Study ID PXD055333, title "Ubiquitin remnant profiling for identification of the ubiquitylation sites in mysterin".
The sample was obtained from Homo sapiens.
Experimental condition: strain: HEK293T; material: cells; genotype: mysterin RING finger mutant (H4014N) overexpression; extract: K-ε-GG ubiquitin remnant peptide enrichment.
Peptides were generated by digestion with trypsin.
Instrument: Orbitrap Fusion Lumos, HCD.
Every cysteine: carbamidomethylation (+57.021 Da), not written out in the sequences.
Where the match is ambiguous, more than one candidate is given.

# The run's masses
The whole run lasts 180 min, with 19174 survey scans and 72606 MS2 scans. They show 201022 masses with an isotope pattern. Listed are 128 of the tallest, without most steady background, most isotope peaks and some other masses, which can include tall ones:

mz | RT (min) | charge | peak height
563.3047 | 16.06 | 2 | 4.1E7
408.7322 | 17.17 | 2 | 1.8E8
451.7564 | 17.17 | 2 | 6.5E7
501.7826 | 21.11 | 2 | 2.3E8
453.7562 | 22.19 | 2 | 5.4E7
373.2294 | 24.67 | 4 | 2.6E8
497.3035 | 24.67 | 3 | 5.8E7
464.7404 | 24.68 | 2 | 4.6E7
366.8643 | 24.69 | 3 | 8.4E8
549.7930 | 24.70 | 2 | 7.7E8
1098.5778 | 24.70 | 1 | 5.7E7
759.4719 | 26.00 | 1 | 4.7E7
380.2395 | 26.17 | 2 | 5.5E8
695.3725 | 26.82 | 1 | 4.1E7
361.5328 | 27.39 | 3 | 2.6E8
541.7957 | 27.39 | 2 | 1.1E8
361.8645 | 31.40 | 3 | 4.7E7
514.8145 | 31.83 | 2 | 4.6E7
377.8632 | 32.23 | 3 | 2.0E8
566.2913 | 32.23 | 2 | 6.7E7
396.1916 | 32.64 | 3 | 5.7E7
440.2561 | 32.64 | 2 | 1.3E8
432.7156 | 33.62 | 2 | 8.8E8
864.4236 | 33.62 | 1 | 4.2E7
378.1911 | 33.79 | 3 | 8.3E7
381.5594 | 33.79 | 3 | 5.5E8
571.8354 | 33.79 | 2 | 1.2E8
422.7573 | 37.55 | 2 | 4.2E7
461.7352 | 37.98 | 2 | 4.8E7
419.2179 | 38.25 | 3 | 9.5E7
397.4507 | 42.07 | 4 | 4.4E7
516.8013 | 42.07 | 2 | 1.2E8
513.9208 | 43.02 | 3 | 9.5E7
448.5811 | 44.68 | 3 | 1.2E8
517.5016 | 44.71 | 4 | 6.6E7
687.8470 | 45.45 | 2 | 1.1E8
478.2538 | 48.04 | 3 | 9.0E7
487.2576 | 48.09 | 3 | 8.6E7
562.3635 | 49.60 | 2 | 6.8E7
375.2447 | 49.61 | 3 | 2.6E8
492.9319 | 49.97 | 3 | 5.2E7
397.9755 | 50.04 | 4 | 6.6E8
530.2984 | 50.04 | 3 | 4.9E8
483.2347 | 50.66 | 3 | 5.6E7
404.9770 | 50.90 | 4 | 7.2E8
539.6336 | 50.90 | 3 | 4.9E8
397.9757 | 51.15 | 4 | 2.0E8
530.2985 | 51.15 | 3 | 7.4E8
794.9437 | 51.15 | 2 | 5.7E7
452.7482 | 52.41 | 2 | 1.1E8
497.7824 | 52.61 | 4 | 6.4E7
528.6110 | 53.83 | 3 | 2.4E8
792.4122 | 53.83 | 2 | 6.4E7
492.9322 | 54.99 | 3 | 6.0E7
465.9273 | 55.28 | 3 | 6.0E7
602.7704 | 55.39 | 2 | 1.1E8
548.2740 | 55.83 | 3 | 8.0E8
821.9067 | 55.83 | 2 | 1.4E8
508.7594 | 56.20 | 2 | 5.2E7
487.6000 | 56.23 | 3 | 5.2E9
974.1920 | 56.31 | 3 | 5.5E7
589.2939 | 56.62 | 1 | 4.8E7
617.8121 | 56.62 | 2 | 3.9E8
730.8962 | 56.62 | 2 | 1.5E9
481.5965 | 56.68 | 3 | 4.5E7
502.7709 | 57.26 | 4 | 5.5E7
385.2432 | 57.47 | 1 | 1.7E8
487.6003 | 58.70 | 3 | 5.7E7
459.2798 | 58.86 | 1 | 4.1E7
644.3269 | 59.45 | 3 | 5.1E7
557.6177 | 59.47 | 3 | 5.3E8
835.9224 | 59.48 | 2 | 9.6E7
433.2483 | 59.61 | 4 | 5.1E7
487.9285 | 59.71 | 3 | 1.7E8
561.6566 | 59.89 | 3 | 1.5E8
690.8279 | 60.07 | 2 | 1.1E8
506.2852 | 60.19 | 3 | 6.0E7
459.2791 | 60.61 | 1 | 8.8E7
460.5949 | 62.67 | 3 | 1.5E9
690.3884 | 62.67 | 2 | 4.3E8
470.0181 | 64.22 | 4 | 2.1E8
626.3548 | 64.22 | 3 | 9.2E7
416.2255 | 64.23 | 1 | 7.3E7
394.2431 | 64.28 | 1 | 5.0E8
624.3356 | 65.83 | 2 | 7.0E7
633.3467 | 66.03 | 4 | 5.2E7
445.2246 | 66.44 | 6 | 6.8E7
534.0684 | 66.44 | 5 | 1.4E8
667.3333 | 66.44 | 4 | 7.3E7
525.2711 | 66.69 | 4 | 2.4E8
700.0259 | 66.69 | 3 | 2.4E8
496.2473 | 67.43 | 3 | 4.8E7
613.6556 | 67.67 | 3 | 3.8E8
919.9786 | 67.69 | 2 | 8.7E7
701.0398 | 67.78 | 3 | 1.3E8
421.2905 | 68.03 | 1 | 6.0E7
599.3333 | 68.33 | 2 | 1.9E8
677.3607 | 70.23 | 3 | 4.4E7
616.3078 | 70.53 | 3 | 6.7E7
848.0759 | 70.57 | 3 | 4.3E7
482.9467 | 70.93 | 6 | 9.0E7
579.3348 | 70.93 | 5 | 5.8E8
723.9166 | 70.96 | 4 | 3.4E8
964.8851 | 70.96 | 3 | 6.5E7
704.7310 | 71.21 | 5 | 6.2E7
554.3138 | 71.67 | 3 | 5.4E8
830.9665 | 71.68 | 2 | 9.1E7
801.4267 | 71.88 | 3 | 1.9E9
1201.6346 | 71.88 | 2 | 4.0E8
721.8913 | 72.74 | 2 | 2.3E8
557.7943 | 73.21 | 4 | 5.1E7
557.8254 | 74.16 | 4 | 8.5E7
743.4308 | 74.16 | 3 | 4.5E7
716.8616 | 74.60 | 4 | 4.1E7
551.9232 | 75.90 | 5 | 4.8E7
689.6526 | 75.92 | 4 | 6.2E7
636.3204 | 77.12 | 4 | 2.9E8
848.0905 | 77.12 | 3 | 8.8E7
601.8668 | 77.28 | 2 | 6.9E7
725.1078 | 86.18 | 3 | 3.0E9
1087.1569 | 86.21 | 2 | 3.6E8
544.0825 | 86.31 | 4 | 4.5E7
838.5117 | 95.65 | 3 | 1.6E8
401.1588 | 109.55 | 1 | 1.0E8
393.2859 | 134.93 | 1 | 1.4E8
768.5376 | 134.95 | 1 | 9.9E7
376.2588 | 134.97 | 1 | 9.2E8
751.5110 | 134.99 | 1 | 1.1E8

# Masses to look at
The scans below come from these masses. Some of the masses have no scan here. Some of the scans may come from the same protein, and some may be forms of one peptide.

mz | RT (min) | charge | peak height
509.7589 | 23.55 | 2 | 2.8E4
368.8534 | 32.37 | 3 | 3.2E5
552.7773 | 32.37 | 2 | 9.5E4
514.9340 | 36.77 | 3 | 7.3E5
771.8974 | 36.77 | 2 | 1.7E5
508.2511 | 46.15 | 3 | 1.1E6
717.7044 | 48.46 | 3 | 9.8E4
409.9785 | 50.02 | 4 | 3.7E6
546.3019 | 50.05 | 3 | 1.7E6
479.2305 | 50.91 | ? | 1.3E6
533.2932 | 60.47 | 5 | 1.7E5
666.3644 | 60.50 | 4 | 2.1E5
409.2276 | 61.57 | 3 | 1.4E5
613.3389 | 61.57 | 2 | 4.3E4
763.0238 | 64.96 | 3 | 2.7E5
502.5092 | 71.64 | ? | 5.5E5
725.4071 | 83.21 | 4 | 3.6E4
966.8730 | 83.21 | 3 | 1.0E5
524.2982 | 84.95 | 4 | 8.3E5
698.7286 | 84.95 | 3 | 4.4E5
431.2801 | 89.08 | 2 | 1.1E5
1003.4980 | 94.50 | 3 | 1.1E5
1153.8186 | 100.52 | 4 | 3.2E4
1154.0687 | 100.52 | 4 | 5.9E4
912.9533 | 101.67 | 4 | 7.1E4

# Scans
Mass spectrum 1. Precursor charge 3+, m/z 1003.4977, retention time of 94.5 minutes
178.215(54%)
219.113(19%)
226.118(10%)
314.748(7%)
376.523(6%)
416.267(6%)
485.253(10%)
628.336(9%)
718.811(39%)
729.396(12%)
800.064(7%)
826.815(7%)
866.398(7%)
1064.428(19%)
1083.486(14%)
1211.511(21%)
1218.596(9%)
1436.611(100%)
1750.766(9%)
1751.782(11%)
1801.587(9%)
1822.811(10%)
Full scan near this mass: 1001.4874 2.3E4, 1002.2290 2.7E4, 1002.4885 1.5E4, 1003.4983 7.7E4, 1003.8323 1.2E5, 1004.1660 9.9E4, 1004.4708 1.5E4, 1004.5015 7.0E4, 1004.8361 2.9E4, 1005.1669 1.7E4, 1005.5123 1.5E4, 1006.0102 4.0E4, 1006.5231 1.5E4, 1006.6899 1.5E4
What each peak is: {"485.25": "y3", "1064.43": "y8", "1211.51": "y9", "1436.61": "y11", "718.81": "y11^2+", "1750.77": "y15", "219.11": "b2", "226.12": "internal-PQ", "1751.78": "y15 isotope"}
Peptide: FALGSVVAVTK(gg)ASGGLPQFGDEYDFYR (0.60)

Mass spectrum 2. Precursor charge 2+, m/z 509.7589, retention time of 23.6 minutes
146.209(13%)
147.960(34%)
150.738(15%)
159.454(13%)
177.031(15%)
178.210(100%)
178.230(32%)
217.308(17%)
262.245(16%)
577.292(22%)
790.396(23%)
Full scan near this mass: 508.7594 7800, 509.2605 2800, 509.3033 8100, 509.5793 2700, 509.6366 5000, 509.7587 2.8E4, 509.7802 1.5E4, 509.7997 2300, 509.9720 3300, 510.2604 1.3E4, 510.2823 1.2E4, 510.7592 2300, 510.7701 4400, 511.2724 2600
What each peak is: {"577.29": "y3", "790.40": "y5"}
Peptide: VENVCK(gg)R (0.65)

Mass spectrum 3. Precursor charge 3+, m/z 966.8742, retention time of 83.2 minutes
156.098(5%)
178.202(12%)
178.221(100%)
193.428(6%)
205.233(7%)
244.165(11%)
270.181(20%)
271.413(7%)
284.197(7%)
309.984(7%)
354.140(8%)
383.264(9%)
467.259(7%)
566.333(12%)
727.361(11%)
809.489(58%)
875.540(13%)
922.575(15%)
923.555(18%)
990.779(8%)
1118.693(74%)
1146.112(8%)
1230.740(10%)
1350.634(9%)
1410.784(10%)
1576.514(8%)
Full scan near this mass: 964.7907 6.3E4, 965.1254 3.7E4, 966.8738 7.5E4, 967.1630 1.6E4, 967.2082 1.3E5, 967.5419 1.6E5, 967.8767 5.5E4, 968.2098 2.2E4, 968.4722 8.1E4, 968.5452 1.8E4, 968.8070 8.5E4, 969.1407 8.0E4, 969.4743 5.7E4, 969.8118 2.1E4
What each peak is: {"244.17": "y2", "809.49": "y8", "922.58": "y9", "1118.69": "y11", "270.18": "b3", "383.26": "b4", "284.20": "internal-GIL", "467.26": "internal-PAGLQ", "566.33": "internal-PAGLQV"}
Peptide: VGILLDEASGVNK(gg)NQQPVLPAGLQVPK (0.90)

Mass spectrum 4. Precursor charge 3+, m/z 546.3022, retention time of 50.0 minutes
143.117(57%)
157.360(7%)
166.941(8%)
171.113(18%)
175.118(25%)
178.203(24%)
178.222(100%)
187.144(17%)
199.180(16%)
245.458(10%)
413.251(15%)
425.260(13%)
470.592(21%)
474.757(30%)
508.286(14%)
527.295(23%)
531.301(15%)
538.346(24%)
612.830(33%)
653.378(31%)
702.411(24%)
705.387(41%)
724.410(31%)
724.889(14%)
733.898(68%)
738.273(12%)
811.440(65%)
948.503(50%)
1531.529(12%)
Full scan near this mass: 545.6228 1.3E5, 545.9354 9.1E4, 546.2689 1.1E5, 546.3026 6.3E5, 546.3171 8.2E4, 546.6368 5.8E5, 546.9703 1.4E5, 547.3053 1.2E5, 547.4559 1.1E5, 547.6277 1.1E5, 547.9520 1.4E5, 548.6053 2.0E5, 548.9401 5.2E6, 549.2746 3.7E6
What each peak is: {"175.12": "y1", "425.26": "y3", "538.35": "y4", "653.38": "y5", "724.41": "y6", "811.44": "y7", "948.50": "y8", "474.76": "y8^2+", "531.30": "y9^2+", "612.83": "y10^2+", "733.90": "y11^2+", "527.30": "y12^3+", "171.11": "b2", "413.25": "b3", "724.89": "y11-H2O^2+", "143.12": "a2"}
Peptide: GLK(gg)YIHSADIIHR (0.99)

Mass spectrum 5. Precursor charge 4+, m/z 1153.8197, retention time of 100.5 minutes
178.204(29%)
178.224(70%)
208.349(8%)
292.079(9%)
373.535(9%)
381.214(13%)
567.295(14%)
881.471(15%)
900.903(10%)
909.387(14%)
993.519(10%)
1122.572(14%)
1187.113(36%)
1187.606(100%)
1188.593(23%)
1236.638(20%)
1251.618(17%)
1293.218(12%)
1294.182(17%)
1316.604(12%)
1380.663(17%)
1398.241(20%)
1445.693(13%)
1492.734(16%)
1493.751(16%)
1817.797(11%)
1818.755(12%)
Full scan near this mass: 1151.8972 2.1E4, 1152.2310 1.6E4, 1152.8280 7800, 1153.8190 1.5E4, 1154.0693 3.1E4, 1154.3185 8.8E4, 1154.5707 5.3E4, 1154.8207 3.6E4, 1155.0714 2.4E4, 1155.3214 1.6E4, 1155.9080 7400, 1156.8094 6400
What each peak is: {"381.21": "y3", "567.30": "y4", "993.52": "y8", "1122.57": "y9", "1251.62": "y10", "1492.73": "y12", "1187.11": "y19^2+", "1236.64": "y20^2+", "1398.24": "y23^2+", "1316.60": "b11", "909.39": "b15^2+"}
Peptide: LTEVQDDKEEEEEENPLLVPLEEK(gg)AVLQEEQANLWFSK (0.90)

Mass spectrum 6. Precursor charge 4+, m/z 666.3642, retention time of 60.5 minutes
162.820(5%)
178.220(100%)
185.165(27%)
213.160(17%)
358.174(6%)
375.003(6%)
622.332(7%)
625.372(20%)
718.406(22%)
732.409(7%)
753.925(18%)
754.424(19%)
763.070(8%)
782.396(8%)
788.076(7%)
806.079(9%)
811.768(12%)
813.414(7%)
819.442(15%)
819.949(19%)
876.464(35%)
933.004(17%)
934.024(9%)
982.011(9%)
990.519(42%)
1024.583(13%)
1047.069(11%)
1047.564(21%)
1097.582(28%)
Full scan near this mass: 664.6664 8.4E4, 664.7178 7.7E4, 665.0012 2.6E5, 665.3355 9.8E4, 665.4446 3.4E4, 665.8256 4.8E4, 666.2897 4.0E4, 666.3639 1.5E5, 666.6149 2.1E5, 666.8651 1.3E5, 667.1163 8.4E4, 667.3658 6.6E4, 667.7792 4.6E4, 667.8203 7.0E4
What each peak is: {"1024.58": "y8", "625.37": "y10^2+", "718.41": "y12^2+", "753.93": "y13^2+", "819.44": "y14^2+", "876.46": "y15^2+", "933.00": "y16^2+", "622.33": "y16^3+", "990.52": "y17^2+", "1047.07": "y18^2+", "1097.58": "y19^2+", "213.16": "b2", "982.01": "y17-NH3^2+", "185.17": "a2", "358.17": "internal-AGQT", "754.42": "y13^2+ isotope", "819.95": "y14^2+ isotope", "1047.56": "y18^2+ isotope"}
Peptide: VLAGQTLDINMAGEPKPDRPK(gg)GLK (0.75) or VLAGQTLDINMAGEPKPDRPKGLK(gg) (0.10)

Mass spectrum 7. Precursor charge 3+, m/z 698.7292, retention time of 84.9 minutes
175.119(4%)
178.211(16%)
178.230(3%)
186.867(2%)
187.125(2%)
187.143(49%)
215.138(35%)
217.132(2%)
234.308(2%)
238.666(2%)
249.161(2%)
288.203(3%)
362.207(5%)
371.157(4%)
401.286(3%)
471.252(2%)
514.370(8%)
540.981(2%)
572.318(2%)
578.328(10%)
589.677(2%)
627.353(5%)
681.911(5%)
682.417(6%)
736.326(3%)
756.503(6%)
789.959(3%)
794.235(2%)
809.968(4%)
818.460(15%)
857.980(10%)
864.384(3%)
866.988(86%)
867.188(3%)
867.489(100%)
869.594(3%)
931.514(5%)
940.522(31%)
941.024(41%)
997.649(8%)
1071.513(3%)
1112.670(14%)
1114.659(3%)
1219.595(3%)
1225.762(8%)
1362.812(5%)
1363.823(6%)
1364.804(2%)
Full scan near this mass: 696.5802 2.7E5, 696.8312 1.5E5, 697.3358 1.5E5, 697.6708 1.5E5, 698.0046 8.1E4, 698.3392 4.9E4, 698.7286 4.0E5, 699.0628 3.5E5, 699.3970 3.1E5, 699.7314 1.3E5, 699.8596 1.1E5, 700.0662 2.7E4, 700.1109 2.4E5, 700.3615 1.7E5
What each peak is: {"175.12": "y1", "288.20": "y2", "401.29": "y3", "514.37": "y4", "756.50": "y5", "869.59": "y6", "997.65": "y7", "1112.67": "y8", "1225.76": "y9", "1362.81": "y10", "681.91": "y10^2+", "818.46": "y13^2+", "866.99": "y14^2+", "578.33": "y14^3+", "940.52": "y15^2+", "627.35": "y15^3+", "215.14": "b2", "362.21": "b3", "857.98": "y14-H2O^2+", "931.51": "y15-H2O^2+", "187.14": "a2", "371.16": "internal-PGTD", "682.42": "y10^2+ isotope", "867.49": "y14^2+ isotope", "941.02": "y15^2+ isotope", "1363.82": "y10 isotope"}
Peptide: TLFPGTDHIDQLK(gg)LILR (0.99)

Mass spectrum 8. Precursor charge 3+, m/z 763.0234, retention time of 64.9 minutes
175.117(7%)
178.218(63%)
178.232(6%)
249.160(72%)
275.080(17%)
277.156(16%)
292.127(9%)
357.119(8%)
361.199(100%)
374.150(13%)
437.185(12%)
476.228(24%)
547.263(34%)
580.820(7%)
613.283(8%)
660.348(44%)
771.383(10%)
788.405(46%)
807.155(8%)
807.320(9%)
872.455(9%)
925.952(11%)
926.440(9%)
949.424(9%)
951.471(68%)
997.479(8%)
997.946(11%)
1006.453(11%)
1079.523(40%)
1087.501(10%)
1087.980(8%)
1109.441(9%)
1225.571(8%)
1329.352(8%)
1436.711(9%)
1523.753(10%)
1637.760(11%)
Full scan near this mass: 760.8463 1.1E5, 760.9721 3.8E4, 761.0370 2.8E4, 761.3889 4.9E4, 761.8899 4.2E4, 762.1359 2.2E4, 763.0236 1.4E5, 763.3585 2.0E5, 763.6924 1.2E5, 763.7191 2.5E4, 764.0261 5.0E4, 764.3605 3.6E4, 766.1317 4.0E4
What each peak is: {"175.12": "y1", "361.20": "y2", "476.23": "y3", "547.26": "y4", "660.35": "y5", "788.41": "y6", "951.47": "y7", "1079.52": "y8", "1637.76": "y12", "925.95": "y14^2+", "1087.50": "y16^2+", "277.16": "b2", "437.19": "b3", "771.38": "y6-NH3", "249.16": "a2", "275.08": "internal-CN", "374.15": "internal-CNV"}
Peptide: LYCNVDSNK(gg)QYQLADWR (0.99)

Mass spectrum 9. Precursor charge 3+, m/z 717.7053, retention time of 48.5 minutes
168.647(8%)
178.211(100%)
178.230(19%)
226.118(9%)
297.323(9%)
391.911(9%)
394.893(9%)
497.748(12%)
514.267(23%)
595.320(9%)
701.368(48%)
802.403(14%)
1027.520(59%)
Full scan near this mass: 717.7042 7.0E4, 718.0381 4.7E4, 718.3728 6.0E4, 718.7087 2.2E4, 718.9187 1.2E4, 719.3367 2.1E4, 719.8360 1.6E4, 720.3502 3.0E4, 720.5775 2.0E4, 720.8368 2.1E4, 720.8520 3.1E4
What each peak is: {"701.37": "y6", "802.40": "y7", "1027.52": "y9", "514.27": "y9^2+", "497.75": "b7-NH3^2+", "226.12": "internal-PQ"}
Peptide: QQQQK(gg)QQLPQTPPSCLK (0.60)

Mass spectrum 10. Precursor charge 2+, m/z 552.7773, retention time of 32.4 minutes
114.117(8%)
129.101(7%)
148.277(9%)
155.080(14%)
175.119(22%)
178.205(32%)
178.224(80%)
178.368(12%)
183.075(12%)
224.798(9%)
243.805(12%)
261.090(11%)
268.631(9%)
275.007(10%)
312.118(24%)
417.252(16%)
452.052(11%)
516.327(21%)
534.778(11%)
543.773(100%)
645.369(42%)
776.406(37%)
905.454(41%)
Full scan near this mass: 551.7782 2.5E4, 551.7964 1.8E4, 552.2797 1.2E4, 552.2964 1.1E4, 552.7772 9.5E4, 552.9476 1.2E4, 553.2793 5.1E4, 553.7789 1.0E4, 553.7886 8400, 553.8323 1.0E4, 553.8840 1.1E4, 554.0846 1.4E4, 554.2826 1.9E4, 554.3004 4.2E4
What each peak is: {"175.12": "y1", "417.25": "y2", "516.33": "y3", "645.37": "y4", "776.41": "y5", "905.45": "y6", "183.08": "b2-NH3", "312.12": "b3-NH3", "543.77": "p-H2O^2+", "261.09": "internal-EM"}
Peptide: QAEMEVK(gg)R (0.99)

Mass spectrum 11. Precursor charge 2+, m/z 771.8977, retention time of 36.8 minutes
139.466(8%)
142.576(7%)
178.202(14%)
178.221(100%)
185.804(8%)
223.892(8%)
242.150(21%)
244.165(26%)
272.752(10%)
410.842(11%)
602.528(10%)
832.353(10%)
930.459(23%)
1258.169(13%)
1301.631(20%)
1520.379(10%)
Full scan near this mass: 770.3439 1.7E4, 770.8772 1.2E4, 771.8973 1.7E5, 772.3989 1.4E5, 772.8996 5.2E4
What each peak is: {"244.17": "y2", "930.46": "y7", "1301.63": "y11", "242.15": "b2"}
Peptide: LQASNVTNK(gg)NDPK (0.90)

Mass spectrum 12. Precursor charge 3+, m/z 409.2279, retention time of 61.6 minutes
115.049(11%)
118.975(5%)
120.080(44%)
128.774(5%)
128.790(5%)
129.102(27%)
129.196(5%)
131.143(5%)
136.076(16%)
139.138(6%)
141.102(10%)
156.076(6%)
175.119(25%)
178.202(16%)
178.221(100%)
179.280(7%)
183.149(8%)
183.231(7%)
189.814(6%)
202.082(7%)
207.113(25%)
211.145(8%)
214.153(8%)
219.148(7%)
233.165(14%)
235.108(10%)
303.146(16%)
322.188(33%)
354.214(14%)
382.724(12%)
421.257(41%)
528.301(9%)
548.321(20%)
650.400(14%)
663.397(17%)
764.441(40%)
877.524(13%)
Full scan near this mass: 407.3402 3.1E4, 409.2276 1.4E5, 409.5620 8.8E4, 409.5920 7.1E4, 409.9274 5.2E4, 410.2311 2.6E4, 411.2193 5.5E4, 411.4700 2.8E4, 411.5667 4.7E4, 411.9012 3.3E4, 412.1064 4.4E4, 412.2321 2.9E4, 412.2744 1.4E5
What each peak is: {"175.12": "y1", "322.19": "y2", "421.26": "y3", "663.40": "y4", "764.44": "y5", "382.72": "y5^2+", "877.52": "y6", "115.05": "b2", "202.08": "b3", "120.08": "imm F"}
Peptide: GGSFITK(gg)VFR (0.99)

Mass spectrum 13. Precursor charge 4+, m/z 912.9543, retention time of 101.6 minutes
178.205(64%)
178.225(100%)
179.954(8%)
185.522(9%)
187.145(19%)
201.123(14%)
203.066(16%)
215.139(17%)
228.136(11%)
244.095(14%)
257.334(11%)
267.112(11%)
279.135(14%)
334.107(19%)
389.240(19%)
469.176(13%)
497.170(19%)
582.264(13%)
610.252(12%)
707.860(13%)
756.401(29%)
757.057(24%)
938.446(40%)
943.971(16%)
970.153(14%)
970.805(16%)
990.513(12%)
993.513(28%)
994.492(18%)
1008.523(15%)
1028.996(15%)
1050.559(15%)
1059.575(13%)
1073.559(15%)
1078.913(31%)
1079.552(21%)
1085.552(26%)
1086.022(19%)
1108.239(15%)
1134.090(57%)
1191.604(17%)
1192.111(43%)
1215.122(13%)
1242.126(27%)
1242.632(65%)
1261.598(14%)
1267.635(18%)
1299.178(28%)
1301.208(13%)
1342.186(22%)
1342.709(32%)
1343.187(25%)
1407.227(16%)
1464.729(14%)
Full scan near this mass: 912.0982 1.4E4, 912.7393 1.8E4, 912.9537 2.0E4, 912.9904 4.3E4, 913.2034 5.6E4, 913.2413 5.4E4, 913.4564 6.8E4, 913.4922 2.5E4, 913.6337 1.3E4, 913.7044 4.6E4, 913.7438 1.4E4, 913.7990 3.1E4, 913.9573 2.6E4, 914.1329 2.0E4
What each peak is: {"1261.60": "y11", "943.97": "y15^2+", "993.51": "y16^2+", "1085.55": "y18^2+", "1134.09": "y19^2+", "756.40": "y19^3+", "1191.60": "y20^2+", "1242.13": "y21^2+", "1342.19": "y23^2+", "203.07": "b2", "334.11": "b3", "497.17": "b4", "610.25": "b5", "994.49": "b17-NH3^2+", "1464.73": "b26-H2O^2+", "469.18": "a4", "1192.11": "y20^2+ isotope", "1242.63": "y21^2+ isotope"}
Peptide: SDMYILNESLTDPAIVK(gg)VFHGADSDIEWLQK (0.75) or SDMYILNESLTDPAIVKVFHGADSDIEWLQK(gg) (0.10)

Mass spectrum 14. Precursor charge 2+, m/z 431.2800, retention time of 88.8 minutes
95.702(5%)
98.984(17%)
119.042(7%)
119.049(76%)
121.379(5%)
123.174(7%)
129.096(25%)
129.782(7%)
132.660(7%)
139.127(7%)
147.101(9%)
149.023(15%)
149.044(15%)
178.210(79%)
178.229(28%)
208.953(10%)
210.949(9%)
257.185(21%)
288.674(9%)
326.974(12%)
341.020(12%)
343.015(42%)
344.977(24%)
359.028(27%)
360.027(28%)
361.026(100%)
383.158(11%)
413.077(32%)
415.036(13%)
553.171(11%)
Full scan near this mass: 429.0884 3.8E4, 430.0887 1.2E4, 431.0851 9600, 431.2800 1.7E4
What each peak is: -
Peptide: unassigned

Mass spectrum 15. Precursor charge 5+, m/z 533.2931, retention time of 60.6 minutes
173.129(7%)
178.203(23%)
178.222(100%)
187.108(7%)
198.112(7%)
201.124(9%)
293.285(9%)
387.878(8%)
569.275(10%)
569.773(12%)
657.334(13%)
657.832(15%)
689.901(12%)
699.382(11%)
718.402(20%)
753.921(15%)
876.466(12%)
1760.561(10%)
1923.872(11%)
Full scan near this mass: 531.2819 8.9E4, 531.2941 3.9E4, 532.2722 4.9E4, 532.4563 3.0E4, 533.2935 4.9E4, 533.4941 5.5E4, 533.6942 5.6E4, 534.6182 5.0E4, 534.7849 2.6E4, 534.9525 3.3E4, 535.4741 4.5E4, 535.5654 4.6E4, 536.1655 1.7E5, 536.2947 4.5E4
What each peak is: {"689.90": "y11^2+", "718.40": "y12^2+", "753.92": "y13^2+", "876.47": "y15^2+"}
Peptide: VLAGQTLDINMAGEPKPDRPK(gg)GLK (0.35) or VLAGQTLDINMAGEPK(gg)PDRPKGLK (0.20) or VLAGQTLDINMAGEPKPDRPKGLK(gg) (0.05)

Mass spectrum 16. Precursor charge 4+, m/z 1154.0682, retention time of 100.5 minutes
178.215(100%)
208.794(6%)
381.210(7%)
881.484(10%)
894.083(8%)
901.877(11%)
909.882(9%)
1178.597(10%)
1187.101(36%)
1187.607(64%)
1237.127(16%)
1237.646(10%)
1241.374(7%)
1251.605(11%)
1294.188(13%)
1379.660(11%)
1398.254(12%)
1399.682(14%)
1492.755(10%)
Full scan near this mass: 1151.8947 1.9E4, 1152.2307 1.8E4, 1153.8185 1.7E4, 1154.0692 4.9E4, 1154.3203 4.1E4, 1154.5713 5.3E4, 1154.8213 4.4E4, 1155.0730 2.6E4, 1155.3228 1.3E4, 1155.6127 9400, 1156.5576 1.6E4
What each peak is: {"381.21": "y3", "1251.61": "y10", "1379.66": "y11", "1492.76": "y12", "1187.10": "y19^2+", "1398.25": "y23^2+", "1178.60": "y19-NH3^2+", "1187.61": "y19^2+ isotope"}
Peptide: LTEVQDDKEEEEEENPLLVPLEEK(gg)AVLQEEQANLWFSK via the M+1 peak (0.55)

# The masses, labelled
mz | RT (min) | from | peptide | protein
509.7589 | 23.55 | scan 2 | VENVCK(gg)R (uncertain) | DPH6, if the peptide is right
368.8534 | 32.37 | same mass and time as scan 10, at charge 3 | QAEMEVK(gg)R | UBXN4
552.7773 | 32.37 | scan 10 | QAEMEVK(gg)R | UBXN4
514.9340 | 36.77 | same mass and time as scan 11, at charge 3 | LQASNVTNK(gg)NDPK | RALY
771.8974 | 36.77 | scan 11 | LQASNVTNK(gg)NDPK | RALY
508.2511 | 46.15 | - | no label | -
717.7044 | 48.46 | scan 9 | QQQQK(gg)QQLPQTPPSCLK (uncertain) | FTSJ3, if the peptide is right
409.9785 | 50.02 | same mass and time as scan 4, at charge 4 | GLK(gg)YIHSADIIHR | MAPK14
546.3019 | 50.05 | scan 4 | GLK(gg)YIHSADIIHR | MAPK14
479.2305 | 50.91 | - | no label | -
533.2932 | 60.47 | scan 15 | VLAGQTLDINMAGEPKPDRPK(gg)GLK (only a guess) | RALY, if the peptide is right
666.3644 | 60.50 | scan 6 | VLAGQTLDINMAGEPKPDRPK(gg)GLK (site uncertain) | RALY
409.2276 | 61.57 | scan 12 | GGSFITK(gg)VFR | FTSJ3
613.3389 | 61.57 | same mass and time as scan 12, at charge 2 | GGSFITK(gg)VFR | FTSJ3
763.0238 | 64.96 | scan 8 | LYCNVDSNK(gg)QYQLADWR | EXOSC10
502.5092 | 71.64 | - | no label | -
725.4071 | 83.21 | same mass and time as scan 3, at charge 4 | VGILLDEASGVNK(gg)NQQPVLPAGLQVPK | EXOSC10
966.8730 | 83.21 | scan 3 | VGILLDEASGVNK(gg)NQQPVLPAGLQVPK | EXOSC10
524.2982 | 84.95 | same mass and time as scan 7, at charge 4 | TLFPGTDHIDQLK(gg)LILR | MAPK14
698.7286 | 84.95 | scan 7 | TLFPGTDHIDQLK(gg)LILR | MAPK14
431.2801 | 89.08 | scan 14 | no label | -
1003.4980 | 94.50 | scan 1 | FALGSVVAVTK(gg)ASGGLPQFGDEYDFYR (uncertain) | EXOSC10, if the peptide is right
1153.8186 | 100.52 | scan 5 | LTEVQDDKEEEEEENPLLVPLEEK(gg)AVLQEEQANLWFSK | FTSJ3
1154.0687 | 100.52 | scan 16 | LTEVQDDKEEEEEENPLLVPLEEK(gg)AVLQEEQANLWFSK via the M+1 peak (uncertain) | FTSJ3, if the peptide is right
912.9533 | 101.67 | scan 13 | SDMYILNESLTDPAIVK(gg)VFHGADSDIEWLQK (site uncertain) | EXOSC10

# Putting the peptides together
- Scans 3, 8 and 13: 3 peptides of Exosome complex component 10 (EXOSC10, Q01780). These scans cover residues 124-150, 347-377 and 409-425 of its 885 residues. Scan 1 may belong here too.
- Scans 4 and 7: 2 peptides of Mitogen-activated protein kinase 14 (MAPK14, Q16539). These scans cover residues 137-149 and 221-237 of its 360 residues.
- Scans 5 and 12: 2 peptides of pre-rRNA 2'-O-ribose RNA methyltransferase FTSJ3 (FTSJ3, Q8IY81). These scans cover residues 151-160 and 495-532 of its 847 residues. Scans 9 and 16 may belong here too.
- Scans 6 and 11: 2 peptides of RNA-binding protein Raly (RALY, Q9UKM9). These scans cover residues 5-17 and 79-102 of its 306 residues. Scan 15 may belong here too.